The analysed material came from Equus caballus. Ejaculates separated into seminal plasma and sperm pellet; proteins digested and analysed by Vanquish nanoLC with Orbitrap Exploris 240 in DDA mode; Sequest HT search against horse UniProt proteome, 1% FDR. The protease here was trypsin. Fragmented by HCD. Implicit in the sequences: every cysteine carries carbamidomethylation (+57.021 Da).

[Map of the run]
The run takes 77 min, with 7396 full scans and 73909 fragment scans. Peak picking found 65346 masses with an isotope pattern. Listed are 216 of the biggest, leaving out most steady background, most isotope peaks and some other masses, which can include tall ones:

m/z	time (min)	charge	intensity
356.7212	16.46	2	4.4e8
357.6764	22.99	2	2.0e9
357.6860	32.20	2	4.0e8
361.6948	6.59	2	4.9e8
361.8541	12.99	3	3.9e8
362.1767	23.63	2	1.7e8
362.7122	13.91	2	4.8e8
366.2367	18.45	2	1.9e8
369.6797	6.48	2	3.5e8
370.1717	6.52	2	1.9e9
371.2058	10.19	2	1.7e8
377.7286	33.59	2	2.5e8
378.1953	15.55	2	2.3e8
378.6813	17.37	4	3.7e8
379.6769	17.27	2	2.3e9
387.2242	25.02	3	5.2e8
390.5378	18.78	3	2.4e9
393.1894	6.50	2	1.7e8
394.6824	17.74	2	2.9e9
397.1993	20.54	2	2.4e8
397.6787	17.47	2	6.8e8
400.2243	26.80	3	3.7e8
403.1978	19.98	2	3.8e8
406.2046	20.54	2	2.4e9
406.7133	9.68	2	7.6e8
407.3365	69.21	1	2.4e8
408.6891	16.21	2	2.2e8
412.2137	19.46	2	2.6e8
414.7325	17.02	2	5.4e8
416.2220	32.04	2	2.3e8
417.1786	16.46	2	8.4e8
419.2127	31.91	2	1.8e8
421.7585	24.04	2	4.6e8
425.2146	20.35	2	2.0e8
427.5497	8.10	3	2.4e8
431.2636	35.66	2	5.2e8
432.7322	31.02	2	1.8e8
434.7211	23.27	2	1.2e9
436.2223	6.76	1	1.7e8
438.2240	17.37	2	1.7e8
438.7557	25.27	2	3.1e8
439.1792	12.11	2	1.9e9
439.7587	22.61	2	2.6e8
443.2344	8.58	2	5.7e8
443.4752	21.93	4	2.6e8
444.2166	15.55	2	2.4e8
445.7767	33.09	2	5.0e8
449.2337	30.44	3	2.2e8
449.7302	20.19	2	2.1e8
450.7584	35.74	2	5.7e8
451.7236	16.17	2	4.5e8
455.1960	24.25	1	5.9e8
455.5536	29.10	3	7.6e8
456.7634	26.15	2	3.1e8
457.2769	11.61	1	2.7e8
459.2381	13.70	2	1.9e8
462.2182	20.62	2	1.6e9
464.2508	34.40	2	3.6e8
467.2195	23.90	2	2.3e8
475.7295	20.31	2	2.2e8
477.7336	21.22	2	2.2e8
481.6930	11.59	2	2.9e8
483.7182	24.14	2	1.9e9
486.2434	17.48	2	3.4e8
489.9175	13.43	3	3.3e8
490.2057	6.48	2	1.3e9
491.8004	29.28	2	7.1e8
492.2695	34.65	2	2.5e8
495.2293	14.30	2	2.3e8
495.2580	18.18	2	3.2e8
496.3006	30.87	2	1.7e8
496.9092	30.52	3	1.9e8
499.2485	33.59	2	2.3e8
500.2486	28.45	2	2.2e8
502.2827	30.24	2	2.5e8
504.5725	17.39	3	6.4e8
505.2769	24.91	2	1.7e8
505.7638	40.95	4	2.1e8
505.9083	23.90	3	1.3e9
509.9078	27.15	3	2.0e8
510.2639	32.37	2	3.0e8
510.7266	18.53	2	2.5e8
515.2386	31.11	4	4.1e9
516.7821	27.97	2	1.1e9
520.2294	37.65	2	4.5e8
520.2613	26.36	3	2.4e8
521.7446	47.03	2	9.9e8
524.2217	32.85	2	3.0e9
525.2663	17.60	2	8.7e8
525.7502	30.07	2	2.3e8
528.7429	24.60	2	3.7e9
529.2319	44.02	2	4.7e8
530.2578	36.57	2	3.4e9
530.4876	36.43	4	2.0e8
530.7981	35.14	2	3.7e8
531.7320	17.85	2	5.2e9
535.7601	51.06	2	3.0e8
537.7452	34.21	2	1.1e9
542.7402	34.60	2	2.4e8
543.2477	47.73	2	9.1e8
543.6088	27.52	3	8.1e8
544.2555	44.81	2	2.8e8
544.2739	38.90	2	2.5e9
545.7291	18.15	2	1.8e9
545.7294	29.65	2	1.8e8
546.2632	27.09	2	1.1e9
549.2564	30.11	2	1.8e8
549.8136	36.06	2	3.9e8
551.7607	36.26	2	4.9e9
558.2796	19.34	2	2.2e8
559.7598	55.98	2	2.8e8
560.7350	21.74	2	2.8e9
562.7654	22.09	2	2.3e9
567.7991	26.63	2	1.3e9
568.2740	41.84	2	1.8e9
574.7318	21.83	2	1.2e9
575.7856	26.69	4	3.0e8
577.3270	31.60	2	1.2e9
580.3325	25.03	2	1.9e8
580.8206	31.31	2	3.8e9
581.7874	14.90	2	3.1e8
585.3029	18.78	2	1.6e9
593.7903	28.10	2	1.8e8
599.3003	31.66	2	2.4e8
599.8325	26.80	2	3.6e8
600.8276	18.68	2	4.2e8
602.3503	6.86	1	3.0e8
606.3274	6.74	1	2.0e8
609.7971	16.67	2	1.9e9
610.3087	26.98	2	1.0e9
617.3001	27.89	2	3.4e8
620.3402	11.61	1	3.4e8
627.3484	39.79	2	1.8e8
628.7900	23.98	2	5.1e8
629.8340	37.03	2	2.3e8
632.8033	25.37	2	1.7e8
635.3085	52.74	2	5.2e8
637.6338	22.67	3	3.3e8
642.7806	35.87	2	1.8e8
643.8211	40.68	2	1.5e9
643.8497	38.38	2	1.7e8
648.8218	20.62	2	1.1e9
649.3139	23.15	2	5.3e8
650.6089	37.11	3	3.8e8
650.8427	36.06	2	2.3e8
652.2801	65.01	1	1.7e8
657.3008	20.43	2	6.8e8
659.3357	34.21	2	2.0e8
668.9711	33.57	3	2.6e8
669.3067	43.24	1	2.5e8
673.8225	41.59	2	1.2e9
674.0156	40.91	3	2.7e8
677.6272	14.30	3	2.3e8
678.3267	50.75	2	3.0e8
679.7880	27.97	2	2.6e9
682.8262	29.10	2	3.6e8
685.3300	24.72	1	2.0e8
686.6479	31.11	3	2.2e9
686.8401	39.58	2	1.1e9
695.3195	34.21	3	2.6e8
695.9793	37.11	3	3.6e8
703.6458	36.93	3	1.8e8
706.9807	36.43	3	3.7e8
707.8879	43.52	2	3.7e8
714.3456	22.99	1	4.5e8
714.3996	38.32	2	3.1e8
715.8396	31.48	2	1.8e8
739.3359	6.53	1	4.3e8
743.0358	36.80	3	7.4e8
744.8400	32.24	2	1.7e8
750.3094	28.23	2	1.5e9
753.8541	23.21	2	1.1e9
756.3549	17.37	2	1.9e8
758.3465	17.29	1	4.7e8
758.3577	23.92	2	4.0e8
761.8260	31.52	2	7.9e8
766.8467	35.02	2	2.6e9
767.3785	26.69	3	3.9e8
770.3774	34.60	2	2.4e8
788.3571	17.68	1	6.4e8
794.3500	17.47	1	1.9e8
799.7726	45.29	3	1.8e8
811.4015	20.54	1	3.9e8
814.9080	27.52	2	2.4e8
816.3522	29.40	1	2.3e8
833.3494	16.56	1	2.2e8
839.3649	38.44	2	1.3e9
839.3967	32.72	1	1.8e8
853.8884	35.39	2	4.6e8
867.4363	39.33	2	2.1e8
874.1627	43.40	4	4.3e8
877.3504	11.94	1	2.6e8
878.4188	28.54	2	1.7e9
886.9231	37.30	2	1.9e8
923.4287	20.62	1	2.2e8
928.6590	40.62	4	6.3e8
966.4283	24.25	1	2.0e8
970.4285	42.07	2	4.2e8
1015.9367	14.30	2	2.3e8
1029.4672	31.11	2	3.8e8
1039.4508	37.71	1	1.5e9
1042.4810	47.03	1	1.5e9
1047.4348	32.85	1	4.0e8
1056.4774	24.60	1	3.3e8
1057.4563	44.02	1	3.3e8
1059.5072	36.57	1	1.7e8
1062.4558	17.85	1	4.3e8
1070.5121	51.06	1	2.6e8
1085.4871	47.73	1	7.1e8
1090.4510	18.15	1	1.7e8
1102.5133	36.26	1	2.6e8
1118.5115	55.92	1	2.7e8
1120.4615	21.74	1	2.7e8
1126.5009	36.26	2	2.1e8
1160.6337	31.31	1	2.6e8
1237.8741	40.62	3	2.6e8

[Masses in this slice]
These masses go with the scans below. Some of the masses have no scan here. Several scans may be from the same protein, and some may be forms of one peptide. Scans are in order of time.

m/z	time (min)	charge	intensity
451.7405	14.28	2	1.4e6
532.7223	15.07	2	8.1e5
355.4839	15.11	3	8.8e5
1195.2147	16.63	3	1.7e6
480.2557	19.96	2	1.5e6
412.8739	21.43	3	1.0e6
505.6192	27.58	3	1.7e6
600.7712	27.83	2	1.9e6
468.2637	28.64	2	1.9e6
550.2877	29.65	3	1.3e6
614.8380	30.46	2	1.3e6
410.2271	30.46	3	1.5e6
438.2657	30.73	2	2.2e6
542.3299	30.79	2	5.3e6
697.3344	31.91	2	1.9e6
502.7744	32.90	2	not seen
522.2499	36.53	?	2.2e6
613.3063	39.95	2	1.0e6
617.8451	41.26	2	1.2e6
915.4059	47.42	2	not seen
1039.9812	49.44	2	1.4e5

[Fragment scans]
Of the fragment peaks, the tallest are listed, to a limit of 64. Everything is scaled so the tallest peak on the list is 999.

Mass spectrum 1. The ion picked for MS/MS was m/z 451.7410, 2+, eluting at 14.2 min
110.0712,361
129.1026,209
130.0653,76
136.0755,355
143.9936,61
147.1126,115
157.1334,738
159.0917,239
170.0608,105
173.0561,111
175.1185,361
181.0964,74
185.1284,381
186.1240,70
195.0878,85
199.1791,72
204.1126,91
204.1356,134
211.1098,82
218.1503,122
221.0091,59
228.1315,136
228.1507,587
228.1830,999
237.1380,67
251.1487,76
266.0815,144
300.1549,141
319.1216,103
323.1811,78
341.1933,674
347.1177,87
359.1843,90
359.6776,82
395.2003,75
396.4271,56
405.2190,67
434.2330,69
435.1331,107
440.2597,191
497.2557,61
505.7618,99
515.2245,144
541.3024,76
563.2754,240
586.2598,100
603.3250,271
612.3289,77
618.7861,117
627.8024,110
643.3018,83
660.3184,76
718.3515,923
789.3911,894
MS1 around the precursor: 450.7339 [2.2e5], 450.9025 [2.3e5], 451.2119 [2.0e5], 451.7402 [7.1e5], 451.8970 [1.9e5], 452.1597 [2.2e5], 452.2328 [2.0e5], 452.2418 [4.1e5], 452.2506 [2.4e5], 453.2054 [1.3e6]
Rank 1: LADYVHGK (0.99)
From: Alpha-galactosidase (GLA, A0A9L0SJG7)
Peak assignments: {"147.1126": "y1 +K", "204.1356": "y2 +G", "341.1933": "y3 +H", "440.2597": "y4 +V", "603.3250": "y5 +Y", "718.3515": "y6 +D", "359.6776": "y6 2+", "789.3911": "y7 +A", "395.2003": "y7 2+", "185.1284": "b2 +LA", "300.1549": "b3 +D", "129.1026": "y1-H2O", "186.1240": "y2-H2O", "323.1811": "y3-H2O", "157.1334": "a2", "195.0878": "int(HG)", "515.2245": "int(DYVH)", "110.0712": "Imm-H", "136.0755": "Imm-Y"}

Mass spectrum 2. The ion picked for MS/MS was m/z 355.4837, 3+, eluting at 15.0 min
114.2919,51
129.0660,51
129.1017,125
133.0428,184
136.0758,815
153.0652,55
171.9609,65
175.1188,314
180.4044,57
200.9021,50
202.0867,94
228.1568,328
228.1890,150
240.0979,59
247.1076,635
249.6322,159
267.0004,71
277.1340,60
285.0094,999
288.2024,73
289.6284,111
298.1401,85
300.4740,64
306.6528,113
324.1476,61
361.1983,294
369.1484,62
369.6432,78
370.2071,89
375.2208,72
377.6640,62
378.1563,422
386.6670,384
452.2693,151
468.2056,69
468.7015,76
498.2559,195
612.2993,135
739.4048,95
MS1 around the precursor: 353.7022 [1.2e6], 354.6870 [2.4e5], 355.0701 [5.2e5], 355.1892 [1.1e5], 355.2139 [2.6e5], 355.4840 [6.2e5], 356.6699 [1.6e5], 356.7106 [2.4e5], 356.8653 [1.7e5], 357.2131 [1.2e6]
Rank 1: EYCNHWR (0.99)
From: Alpha-galactosidase (GLA, A0A9L0SJG7)
Peak assignments: {"175.1188": "y1 +R", "361.1983": "y2 +W", "498.2559": "y3 +H", "249.6322": "y3 2+", "612.2993": "y4 +N", "306.6528": "y4 2+", "386.6670": "y5 2+ +C", "298.1401": "y4-NH3 2+", "378.1563": "y5-NH3 2+", "324.1476": "int(HW)", "133.0428": "Imm-C(cam)", "136.0758": "Imm-Y"}

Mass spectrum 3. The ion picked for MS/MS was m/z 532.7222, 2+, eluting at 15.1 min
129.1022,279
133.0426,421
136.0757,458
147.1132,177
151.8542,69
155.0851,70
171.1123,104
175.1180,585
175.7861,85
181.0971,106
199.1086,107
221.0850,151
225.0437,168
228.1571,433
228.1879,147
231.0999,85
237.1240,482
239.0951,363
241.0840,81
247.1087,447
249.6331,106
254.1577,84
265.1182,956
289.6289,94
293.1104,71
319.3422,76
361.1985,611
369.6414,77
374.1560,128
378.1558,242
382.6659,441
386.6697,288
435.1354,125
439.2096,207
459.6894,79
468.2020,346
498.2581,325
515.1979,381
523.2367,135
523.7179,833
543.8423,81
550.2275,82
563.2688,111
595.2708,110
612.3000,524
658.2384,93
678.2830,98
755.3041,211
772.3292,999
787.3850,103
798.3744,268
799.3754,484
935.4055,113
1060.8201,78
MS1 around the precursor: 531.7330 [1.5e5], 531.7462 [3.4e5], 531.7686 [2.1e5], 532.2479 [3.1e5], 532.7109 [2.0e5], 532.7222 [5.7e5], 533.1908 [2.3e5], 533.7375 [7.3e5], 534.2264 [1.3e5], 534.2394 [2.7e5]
The same neutral mass as scan 2, in a different charge state and at about the same time. Recurring here: scan 2's y1, y2, y3, y4 and y5 2+.
Rank 1: EYCNHWR (0.99)
From: Alpha-galactosidase (GLA, A0A9L0SJG7)
Peak assignments: {"175.1180": "y1 +R", "361.1985": "y2 +W", "498.2581": "y3 +H", "612.3000": "y4 +N", "772.3292": "y5 +C", "386.6697": "y5 2+", "935.4055": "y6 +Y", "468.2020": "y6 2+", "293.1104": "b2 +EY", "595.2708": "y4-NH3", "755.3041": "y5-NH3", "378.1558": "y5-NH3 2+", "459.6894": "y6-NH3 2+", "435.1354": "b3-H2O", "265.1182": "a2", "523.7179": "p-H2O 2+", "133.0426": "Imm-C(cam)", "136.0757": "Imm-Y"}

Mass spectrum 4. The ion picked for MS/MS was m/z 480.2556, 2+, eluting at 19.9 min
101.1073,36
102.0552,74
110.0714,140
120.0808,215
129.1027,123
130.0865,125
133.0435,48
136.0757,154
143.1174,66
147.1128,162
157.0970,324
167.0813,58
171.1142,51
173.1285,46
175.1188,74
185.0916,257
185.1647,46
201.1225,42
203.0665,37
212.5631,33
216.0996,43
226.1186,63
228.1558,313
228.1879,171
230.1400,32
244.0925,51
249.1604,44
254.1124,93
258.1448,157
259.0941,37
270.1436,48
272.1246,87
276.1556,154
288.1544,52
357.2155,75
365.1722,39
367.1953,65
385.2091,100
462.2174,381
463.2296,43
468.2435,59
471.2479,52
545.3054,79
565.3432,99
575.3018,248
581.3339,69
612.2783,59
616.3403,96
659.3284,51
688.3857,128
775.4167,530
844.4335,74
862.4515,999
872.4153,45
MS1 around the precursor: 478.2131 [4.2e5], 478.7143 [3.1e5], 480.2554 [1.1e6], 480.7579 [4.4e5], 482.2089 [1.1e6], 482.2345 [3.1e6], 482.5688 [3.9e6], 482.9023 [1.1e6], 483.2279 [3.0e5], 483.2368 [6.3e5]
Rank 1: PSSLLGEEK (0.99)
From: ADAM metallopeptidase domain 7 (ADAM7, A0A3Q2GXG2)
Peak assignments: {"147.1128": "y1 +K", "276.1556": "y2 +E", "462.2174": "y4 +GE", "575.3018": "y5 +L", "288.1544": "y5 2+", "688.3857": "y6 +L", "775.4167": "y7 +S", "862.4515": "y8 +S", "185.0916": "b2 +PS", "272.1246": "b3 +S", "385.2091": "b4 +L", "129.1027": "y1-H2O", "130.0865": "y1-NH3", "258.1448": "y2-H2O", "844.4335": "y8-H2O", "167.0813": "b2-H2O", "254.1124": "b3-H2O", "367.1953": "b4-H2O", "157.0970": "a2", "357.2155": "a4", "471.2479": "p-H2O 2+", "143.1174": "int(LG-CO)", "171.1142": "int(LG)", "173.1285": "int(SL-CO)", "201.1225": "int(SL)", "259.0941": "int(EE)", "101.1073": "Imm-K", "102.0552": "Imm-E"}

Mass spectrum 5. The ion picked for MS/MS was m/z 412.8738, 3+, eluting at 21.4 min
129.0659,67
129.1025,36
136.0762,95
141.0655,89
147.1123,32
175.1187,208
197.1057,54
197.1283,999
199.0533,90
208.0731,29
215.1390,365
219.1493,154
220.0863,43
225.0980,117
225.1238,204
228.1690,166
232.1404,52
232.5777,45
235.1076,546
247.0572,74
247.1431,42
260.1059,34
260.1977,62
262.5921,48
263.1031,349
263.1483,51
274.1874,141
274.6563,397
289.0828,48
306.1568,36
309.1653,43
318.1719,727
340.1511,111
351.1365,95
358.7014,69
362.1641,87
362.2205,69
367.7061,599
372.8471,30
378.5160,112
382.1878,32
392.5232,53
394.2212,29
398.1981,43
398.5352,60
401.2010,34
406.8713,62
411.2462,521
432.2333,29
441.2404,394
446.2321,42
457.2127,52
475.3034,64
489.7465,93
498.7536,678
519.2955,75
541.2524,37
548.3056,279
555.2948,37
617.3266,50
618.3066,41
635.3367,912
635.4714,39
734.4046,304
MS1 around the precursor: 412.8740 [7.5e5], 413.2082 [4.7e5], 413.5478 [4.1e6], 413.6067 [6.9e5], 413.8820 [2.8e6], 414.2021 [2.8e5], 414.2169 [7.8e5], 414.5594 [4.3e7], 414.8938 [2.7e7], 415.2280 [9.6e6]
Rank 1: no reliable match

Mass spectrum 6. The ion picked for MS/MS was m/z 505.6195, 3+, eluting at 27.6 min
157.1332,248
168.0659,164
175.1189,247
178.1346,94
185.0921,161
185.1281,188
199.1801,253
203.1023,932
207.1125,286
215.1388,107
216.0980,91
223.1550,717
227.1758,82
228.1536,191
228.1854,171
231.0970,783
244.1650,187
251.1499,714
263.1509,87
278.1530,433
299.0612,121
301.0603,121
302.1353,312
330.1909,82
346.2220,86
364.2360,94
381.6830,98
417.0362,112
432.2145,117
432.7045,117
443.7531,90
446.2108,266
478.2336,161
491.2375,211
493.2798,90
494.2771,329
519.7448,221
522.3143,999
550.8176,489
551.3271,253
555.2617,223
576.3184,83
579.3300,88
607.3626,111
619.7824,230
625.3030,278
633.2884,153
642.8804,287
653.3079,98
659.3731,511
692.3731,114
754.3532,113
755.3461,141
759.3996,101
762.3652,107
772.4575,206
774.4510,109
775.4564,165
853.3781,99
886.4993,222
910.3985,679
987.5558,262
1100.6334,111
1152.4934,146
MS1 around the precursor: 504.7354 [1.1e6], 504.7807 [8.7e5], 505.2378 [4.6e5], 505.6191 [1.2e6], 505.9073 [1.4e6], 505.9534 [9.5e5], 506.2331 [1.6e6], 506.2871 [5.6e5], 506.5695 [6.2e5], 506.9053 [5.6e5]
Rank 1: TEAILTNIHPLHR (0.99)
From: ADAM metallopeptidase domain 7 (ADAM7, A0A3Q2GXG2)
Peak assignments: {"175.1189": "y1 +R", "522.3143": "y4 +PLH", "659.3731": "y5 +H", "330.1909": "y5 2+", "772.4575": "y6 +I", "886.4993": "y7 +N", "443.7531": "y7 2+", "987.5558": "y8 +T", "494.2771": "y8 2+", "1100.6334": "y9 +L", "550.8176": "y9 2+", "607.3626": "y10 2+ +I", "642.8804": "y11 2+ +A", "231.0970": "b2 +TE", "302.1353": "b3 +A", "203.1023": "a2"}

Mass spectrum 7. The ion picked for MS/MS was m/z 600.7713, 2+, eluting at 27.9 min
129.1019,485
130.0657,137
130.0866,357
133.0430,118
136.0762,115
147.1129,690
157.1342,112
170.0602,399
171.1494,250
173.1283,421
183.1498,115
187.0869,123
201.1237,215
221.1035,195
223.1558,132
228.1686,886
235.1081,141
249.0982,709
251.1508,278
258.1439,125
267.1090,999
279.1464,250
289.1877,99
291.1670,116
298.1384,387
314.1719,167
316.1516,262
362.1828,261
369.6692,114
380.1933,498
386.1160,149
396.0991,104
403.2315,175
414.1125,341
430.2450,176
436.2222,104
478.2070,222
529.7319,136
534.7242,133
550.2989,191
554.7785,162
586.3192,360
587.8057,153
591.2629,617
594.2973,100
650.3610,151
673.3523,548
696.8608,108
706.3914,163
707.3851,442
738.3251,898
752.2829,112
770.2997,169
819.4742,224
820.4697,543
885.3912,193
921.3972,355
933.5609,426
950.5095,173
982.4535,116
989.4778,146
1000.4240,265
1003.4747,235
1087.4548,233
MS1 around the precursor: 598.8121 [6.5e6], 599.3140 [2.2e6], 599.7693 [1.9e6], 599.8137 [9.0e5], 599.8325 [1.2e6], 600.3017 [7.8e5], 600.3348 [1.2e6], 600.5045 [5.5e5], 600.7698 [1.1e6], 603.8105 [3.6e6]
Rank 1: LSDFPYCGNK (0.99)
From: ADAM metallopeptidase domain 7 (ADAM7, A0A3Q2GXG2)
Peak assignments: {"147.1129": "y1 +K", "478.2070": "y4 +CGN", "738.3251": "y6 +PY", "369.6692": "y6 2+", "885.3912": "y7 +F", "1000.4240": "y8 +D", "1087.4548": "y9 +S", "201.1237": "b2 +LS", "316.1516": "b3 +D", "129.1019": "y1-H2O", "130.0866": "y1-NH3", "298.1384": "b3-H2O", "173.1283": "a2", "133.0430": "Imm-C(cam)", "136.0762": "Imm-Y"}
Probably mixed in: EHIIGVFGAQK [z=2] - b2 267.1090, b3 380.1933, y4 403.2315, b5 550.2989, y7 706.3914, y8 819.4742

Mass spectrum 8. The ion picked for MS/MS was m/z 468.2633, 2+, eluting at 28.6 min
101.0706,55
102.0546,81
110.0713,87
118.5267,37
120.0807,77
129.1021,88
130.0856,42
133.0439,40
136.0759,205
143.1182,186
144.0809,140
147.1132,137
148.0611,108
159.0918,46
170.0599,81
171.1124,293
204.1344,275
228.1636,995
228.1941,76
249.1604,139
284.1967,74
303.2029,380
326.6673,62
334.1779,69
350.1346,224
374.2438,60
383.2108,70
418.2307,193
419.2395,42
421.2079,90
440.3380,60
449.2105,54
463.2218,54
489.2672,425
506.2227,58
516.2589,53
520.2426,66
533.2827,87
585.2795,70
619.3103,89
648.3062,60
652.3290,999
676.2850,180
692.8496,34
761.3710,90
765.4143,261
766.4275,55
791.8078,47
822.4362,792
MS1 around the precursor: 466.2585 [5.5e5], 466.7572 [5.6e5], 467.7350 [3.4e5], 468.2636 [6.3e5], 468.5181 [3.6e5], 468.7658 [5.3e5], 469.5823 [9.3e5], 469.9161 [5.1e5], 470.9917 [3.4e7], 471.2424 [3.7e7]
Rank 1: LGIYADVGK (0.99)
From: Alpha-galactosidase (GLA, A0A9L0SJG7)
Peak assignments: {"147.1132": "y1 +K", "204.1344": "y2 +G", "303.2029": "y3 +V", "418.2307": "y4 +D", "489.2672": "y5 +A", "652.3290": "y6 +Y", "326.6673": "y6 2+", "765.4143": "y7 +I", "383.2108": "y7 2+", "822.4362": "y8 +G", "171.1124": "b2 +LG", "284.1967": "b3 +I", "129.1021": "y1-H2O", "130.0856": "y1-NH3", "143.1182": "a2", "334.1779": "int(GIY)", "350.1346": "int(YAD)", "463.2218": "int(IYAD)", "136.0759": "Imm-Y"}

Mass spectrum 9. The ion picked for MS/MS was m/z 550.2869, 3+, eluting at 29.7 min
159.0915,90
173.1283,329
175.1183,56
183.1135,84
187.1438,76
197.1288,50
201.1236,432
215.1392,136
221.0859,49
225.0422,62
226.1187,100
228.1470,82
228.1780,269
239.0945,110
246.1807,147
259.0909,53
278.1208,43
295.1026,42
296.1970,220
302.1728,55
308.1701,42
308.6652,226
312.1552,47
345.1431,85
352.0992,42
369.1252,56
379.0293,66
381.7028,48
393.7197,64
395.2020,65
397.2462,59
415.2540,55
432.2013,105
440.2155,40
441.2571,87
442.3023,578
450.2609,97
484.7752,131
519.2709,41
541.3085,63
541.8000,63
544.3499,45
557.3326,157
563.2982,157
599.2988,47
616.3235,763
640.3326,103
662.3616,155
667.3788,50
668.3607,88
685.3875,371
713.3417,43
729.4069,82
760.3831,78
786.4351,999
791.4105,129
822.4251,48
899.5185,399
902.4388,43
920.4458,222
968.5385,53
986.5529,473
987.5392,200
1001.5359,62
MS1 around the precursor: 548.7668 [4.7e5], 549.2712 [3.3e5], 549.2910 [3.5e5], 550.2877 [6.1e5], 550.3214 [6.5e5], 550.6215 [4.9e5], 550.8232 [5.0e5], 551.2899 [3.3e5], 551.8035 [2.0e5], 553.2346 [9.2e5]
Rank 1: VHASPAVEEIPMNVR (0.99)
From: Melatonin-related receptor (GPR50, F6YWA4)
Peak assignments: {"175.1183": "y1 +R", "519.2709": "y4 +MNV", "616.3235": "y5 +P", "308.6652": "y5 2+", "729.4069": "y6 +I", "308.1701": "b3 +VHA", "395.2020": "b4 +S", "563.2982": "b6 +PA", "662.3616": "b7 +V", "791.4105": "b8 +E", "920.4458": "b9 +E", "599.2988": "y5-NH3", "902.4388": "b9-H2O"}
Probably mixed in: LSLTQDPVVK [z=2] - b2 201.1236, y2 246.1807, b4 415.2540, y4 442.3023, y5 557.3326, y6 685.3875, y7 786.4351, y8 899.5185, y9 986.5529

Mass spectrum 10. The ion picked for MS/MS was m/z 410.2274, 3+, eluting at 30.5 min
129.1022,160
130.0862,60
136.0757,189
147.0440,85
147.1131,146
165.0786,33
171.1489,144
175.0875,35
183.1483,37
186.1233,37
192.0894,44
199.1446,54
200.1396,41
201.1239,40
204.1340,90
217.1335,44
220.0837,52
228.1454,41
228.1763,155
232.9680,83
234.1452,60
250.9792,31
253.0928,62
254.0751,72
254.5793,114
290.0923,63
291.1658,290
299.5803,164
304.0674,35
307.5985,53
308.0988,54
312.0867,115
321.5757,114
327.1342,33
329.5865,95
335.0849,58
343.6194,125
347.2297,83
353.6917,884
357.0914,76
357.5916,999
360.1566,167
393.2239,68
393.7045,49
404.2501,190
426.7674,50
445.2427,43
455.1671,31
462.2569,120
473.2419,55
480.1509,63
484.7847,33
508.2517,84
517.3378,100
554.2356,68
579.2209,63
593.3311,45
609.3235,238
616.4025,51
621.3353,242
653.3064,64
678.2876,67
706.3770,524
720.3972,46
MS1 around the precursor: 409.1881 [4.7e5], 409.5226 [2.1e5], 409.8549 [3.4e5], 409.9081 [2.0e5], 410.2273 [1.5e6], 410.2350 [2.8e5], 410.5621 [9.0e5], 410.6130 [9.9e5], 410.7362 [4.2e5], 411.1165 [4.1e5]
Rank 1: NFDHVVLLSGK (0.90)
From: ADAM metallopeptidase domain 7 (ADAM7, A0A3Q2GXG2)
Peak assignments: {"147.1131": "y1 +K", "204.1340": "y2 +G", "291.1658": "y3 +S", "404.2501": "y4 +L", "517.3378": "y5 +L", "616.4025": "y6 +V", "426.7674": "y8 2+ +HV", "129.1022": "y1-H2O", "130.0862": "y1-NH3", "186.1233": "y2-H2O"}

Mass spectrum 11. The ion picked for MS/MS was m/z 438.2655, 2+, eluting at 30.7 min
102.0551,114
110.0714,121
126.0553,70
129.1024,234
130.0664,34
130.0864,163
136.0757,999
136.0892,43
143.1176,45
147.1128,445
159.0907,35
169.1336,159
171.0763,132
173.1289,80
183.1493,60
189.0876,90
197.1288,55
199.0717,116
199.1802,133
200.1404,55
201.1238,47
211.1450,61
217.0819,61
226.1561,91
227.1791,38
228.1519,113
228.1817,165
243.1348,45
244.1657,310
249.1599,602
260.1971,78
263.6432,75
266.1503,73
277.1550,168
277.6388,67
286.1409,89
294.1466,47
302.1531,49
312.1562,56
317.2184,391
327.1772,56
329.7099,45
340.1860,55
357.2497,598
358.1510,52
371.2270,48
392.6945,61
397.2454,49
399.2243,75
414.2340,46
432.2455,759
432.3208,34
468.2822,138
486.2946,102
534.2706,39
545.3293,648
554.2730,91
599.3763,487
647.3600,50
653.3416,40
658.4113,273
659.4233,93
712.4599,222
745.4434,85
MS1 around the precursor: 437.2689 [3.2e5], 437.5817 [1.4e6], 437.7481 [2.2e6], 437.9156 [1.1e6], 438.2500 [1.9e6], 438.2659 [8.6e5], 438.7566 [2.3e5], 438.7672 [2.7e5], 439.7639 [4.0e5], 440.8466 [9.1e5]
Rank 1: YLIEPIK (0.99)
From: ADAM metallopeptidase domain 7 (ADAM7, A0A3Q2GXG2)
Peak assignments: {"147.1128": "y1 +K", "260.1971": "y2 +I", "357.2497": "y3 +P", "486.2946": "y4 +E", "599.3763": "y5 +I", "712.4599": "y6 +L", "277.1550": "b2 +YL", "129.1024": "y1-H2O", "130.0864": "y1-NH3", "468.2822": "y4-H2O", "249.1599": "a2", "183.1493": "int(PI-CO)", "211.1450": "int(PI)", "243.1348": "int(IE)", "340.1860": "int(IEP)", "102.0551": "Imm-E", "136.0757": "Imm-Y"}
Probably mixed in: ESILDGLK [z=2] - b2 217.0819, y3 317.2184, y4 432.2455, y5 545.3293, y6 658.4113, y7 745.4434

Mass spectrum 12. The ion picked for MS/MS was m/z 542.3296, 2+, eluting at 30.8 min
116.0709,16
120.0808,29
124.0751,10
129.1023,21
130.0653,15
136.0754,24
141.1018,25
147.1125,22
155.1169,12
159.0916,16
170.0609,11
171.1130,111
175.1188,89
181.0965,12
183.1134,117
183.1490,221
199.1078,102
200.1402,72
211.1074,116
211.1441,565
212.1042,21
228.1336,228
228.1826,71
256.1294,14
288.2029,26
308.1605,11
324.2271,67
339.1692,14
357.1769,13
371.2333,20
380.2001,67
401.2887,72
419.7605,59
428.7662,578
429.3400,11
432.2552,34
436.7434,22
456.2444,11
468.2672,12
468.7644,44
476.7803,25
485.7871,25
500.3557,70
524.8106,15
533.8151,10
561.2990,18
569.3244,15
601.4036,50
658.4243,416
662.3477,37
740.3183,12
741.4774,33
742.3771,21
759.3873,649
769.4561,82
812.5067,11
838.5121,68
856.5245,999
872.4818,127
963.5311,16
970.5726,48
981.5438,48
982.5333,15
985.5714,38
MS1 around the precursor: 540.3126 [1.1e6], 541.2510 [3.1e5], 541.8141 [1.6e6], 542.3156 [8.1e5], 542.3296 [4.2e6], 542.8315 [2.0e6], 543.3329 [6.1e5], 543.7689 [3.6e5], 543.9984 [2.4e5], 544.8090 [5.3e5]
Rank 1: INPTGTVLLR (0.99)
From: Alpha-galactosidase (GLA, A0A9L0SJG7)
Peak assignments: {"175.1188": "y1 +R", "288.2029": "y2 +L", "401.2887": "y3 +L", "500.3557": "y4 +V", "601.4036": "y5 +T", "658.4243": "y6 +G", "856.5245": "y8 +PT", "428.7662": "y8 2+", "970.5726": "y9 +N", "485.7871": "y9 2+", "228.1336": "b2 +IN", "371.2333": "y7-H2O 2+", "838.5121": "y8-H2O", "419.7605": "y8-H2O 2+", "476.7803": "y9-H2O 2+", "211.1074": "b2-NH3", "308.1605": "b3-NH3", "200.1402": "a2", "533.8151": "p-NH3 2+", "171.1130": "int(PT-CO)", "181.0965": "int(PT-H2O)", "199.1078": "int(PT)", "212.1042": "int(NP)", "256.1294": "int(PTG)", "357.1769": "int(PTGT)", "456.2444": "int(PTGTV)"}

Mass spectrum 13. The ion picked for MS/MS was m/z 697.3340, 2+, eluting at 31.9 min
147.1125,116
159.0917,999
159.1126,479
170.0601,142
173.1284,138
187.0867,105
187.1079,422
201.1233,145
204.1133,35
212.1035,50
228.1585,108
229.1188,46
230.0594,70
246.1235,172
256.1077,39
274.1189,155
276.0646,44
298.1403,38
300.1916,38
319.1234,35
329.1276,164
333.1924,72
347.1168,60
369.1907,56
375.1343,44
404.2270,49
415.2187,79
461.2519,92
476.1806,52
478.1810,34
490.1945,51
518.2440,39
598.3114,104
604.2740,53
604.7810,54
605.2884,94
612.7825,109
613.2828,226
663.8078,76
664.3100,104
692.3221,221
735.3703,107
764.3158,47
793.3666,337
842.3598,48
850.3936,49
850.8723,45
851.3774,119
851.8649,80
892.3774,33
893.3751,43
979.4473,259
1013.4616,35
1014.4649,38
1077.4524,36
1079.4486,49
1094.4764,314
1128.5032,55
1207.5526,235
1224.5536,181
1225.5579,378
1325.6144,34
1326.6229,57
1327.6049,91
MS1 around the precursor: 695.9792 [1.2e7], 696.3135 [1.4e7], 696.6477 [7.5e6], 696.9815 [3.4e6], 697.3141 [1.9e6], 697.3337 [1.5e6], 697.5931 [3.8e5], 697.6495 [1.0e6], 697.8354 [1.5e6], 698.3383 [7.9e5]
Rank 1: SVLDWTSSNQEK (0.99)
From: Alpha-galactosidase (GLA, A0A9L0SJG7)
Peak assignments: {"147.1125": "y1 +K", "605.2884": "y5", "692.3221": "y6 +S", "793.3666": "y7 +T", "979.4473": "y8 +W", "1094.4764": "y9 +D", "1207.5526": "y10 +L", "187.1079": "b2 +SV", "300.1916": "b3 +L", "415.2187": "b4 +D", "1077.4524": "y9-NH3", "159.1126": "a2", "201.1233": "int(LD-CO)", "229.1188": "int(LD)", "490.1945": "int(DWTS)", "159.0917": "Imm-W"}

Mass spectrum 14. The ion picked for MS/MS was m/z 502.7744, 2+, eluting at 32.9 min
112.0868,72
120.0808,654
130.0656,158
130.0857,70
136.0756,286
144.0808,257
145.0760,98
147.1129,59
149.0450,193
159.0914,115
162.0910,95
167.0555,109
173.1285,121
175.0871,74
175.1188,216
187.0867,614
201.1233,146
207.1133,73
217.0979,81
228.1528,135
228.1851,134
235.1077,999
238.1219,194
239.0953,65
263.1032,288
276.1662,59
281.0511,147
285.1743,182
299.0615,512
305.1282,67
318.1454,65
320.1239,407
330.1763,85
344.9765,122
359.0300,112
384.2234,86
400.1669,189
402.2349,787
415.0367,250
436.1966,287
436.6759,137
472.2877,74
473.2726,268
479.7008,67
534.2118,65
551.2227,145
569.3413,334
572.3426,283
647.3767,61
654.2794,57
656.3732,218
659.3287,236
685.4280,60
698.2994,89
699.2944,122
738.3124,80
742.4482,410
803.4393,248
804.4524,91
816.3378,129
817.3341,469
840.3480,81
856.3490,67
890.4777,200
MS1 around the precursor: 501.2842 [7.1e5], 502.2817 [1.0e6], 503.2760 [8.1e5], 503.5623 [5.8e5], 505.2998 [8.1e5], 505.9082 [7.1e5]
Rank 1: DFGLVAPGTK (0.99)
From: ADAM metallopeptidase domain 7 (ADAM7, A0A3Q2GXG2)
Peak assignments: {"147.1129": "y1 +K", "402.2349": "y4 +PGT", "473.2726": "y5 +A", "572.3426": "y6 +V", "685.4280": "y7 +L", "742.4482": "y8 +G", "263.1032": "b2 +DF", "320.1239": "b3 +G", "130.0857": "y1-NH3", "384.2234": "y4-H2O", "235.1077": "a2", "120.0808": "Imm-F"}
Probably mixed in: ISFSPPLSR [z=2] - y1 175.1188, b2 201.1233, y4 472.2877, y5 569.3413, y6 656.3732, y7 803.4393, y8 890.4777

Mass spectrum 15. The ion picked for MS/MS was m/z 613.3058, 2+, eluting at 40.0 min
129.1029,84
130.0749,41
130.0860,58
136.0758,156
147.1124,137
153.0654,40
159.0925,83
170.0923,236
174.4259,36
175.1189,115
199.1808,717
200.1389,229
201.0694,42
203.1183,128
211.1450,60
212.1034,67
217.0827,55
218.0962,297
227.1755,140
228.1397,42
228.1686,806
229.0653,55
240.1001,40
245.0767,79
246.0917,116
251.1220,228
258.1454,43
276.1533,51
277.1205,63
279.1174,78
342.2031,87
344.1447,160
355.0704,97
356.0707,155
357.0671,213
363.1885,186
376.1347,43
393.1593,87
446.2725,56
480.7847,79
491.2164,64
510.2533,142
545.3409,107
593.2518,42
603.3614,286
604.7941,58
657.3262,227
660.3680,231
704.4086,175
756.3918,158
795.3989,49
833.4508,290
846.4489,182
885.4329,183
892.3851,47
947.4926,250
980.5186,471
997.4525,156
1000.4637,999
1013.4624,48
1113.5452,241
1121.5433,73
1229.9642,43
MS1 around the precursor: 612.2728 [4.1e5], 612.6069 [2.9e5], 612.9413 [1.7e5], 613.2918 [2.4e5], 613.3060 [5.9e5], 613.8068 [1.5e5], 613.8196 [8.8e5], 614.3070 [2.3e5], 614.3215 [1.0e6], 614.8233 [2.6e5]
Rank 1: unassigned
Seems to contain ions of: LLDEVFFSEK [z=2] - y1 147.1124, b2 227.1755, y2 276.1533, b3 342.2031, y3 363.1885, y4 510.2533, y5 657.3262, y6 756.3918, y7 885.4329, y8 1000.4637, y9 1113.5452

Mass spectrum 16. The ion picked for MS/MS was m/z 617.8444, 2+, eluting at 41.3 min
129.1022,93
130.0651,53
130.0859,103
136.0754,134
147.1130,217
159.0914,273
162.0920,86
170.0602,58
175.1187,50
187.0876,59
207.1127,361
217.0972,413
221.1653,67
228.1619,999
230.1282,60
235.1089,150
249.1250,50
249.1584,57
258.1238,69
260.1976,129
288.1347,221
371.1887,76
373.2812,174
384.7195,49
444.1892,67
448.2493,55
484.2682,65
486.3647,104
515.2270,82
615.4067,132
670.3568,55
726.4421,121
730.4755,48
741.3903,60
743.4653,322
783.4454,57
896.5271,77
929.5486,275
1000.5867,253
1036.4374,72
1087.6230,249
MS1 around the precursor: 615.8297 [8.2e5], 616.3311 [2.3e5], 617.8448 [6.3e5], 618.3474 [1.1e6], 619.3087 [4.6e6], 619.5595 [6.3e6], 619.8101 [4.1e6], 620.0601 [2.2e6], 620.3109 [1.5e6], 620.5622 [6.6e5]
Rank 1: FSAWQEIILK (0.99)
From: ADAM metallopeptidase domain 7 (ADAM7, A0A3Q2GXG2)
Peak assignments: {"147.1130": "y1 +K", "260.1976": "y2 +L", "373.2812": "y3 +I", "486.3647": "y4 +I", "615.4067": "y5 +E", "743.4653": "y6 +Q", "929.5486": "y7 +W", "1000.5867": "y8 +A", "1087.6230": "y9 +S", "235.1089": "b2 +FS", "129.1022": "y1-H2O", "130.0859": "y1-NH3", "726.4421": "y6-NH3", "217.0972": "b2-H2O", "288.1347": "b3-H2O", "207.1127": "a2", "230.1282": "int(AW-CO)", "258.1238": "int(AW)", "444.1892": "int(WQE)", "515.2270": "int(AWQE)", "159.0914": "Imm-W"}

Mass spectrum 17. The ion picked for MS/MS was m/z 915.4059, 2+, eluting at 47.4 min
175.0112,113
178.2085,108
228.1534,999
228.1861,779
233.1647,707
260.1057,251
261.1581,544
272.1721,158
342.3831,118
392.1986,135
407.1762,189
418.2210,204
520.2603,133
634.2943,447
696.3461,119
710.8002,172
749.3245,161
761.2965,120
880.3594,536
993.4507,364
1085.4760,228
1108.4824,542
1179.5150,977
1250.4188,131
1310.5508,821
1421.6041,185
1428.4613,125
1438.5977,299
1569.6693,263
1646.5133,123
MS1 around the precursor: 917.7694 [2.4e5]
Rank 1: LFMQMADLMDSEGWR (0.99)
From: Alpha-galactosidase (GLA, A0A9L0SJG7)
Peak assignments: {"418.2210": "y3 +GWR", "634.2943": "y5 +SE", "749.3245": "y6 +D", "880.3594": "y7 +M", "993.4507": "y8 +L", "1108.4824": "y9 +D", "1179.5150": "y10 +A", "1310.5508": "y11 +M", "1438.5977": "y12 +Q", "1569.6693": "y13 +M", "261.1581": "b2 +LF", "392.1986": "b3 +M", "520.2603": "b4 +Q", "1421.6041": "y12-NH3", "710.8002": "y12-H2O 2+", "233.1647": "a2", "260.1057": "int(MQ)", "407.1762": "int(FMQ)"}

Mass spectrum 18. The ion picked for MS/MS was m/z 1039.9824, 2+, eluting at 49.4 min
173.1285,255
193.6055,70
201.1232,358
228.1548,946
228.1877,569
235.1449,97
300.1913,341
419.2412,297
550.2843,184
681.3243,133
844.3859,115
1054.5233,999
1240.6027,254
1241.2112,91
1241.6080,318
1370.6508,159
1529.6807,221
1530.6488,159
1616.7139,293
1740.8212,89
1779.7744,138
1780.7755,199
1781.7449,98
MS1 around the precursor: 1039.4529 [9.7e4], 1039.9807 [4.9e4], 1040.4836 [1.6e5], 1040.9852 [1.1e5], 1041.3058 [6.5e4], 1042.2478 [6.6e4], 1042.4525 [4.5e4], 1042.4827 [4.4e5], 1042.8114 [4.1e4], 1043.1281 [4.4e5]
Rank 1: SIVYSCEWPLYMMPFR (0.99)
From: Alpha-galactosidase (GLA, A0A9L0SJG7)
Peak assignments: {"419.2412": "y3 +PFR", "681.3243": "y5 +MM", "844.3859": "y6 +Y", "1054.5233": "y8 +PL", "1240.6027": "y9 +W", "1616.7139": "y12 +SCE", "1779.7744": "y13 +Y", "201.1232": "b2 +SI", "300.1913": "b3 +V", "550.2843": "b5 +YS", "1529.6807": "b12", "173.1285": "a2", "1241.6080": "y9 iso1", "1780.7755": "y13 iso1"}

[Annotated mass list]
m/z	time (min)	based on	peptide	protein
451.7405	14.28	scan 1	LADYVHGK	GLA
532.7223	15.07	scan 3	EYCNHWR	GLA
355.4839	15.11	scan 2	EYCNHWR	GLA
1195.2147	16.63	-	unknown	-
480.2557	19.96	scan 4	PSSLLGEEK	ADAM7
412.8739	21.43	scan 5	unknown	-
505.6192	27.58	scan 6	TEAILTNIHPLHR	ADAM7
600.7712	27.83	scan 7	LSDFPYCGNK	ADAM7
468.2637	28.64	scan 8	LGIYADVGK	GLA
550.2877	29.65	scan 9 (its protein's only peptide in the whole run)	VHASPAVEEIPMNVR	GPR50 (rests on one peptide)
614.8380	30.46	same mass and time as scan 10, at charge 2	NFDHVVLLSGK	ADAM7
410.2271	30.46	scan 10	NFDHVVLLSGK	ADAM7
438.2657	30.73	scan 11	YLIEPIK	ADAM7
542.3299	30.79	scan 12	INPTGTVLLR	GLA
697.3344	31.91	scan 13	SVLDWTSSNQEK	GLA
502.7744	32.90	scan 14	DFGLVAPGTK	ADAM7
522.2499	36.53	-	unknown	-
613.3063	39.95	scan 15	unknown	-
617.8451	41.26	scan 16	FSAWQEIILK	ADAM7
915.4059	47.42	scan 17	LFMQMADLMDSEGWR	GLA
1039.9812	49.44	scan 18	SIVYSCEWPLYMMPFR	GLA

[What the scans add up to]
- Scans 1, 2, 3, 8, 12, 13, 17 and 18: 7 peptides of Alpha-galactosidase (GLA, A0A9L0SJG7). These scans cover residues 72-86, 124-131, 135-143, 201-216, 280-286, 300-311 and 466-475 of its 480 residues.
- Scans 4, 6, 7, 10, 11, 14 and 16: 7 peptides of ADAM metallopeptidase domain 7 (ADAM7, A0A3Q2GXG2). These scans cover residues 161-167, 293-302, 306-316, 421-430, 588-596, 623-632 and 748-760 of its 813 residues.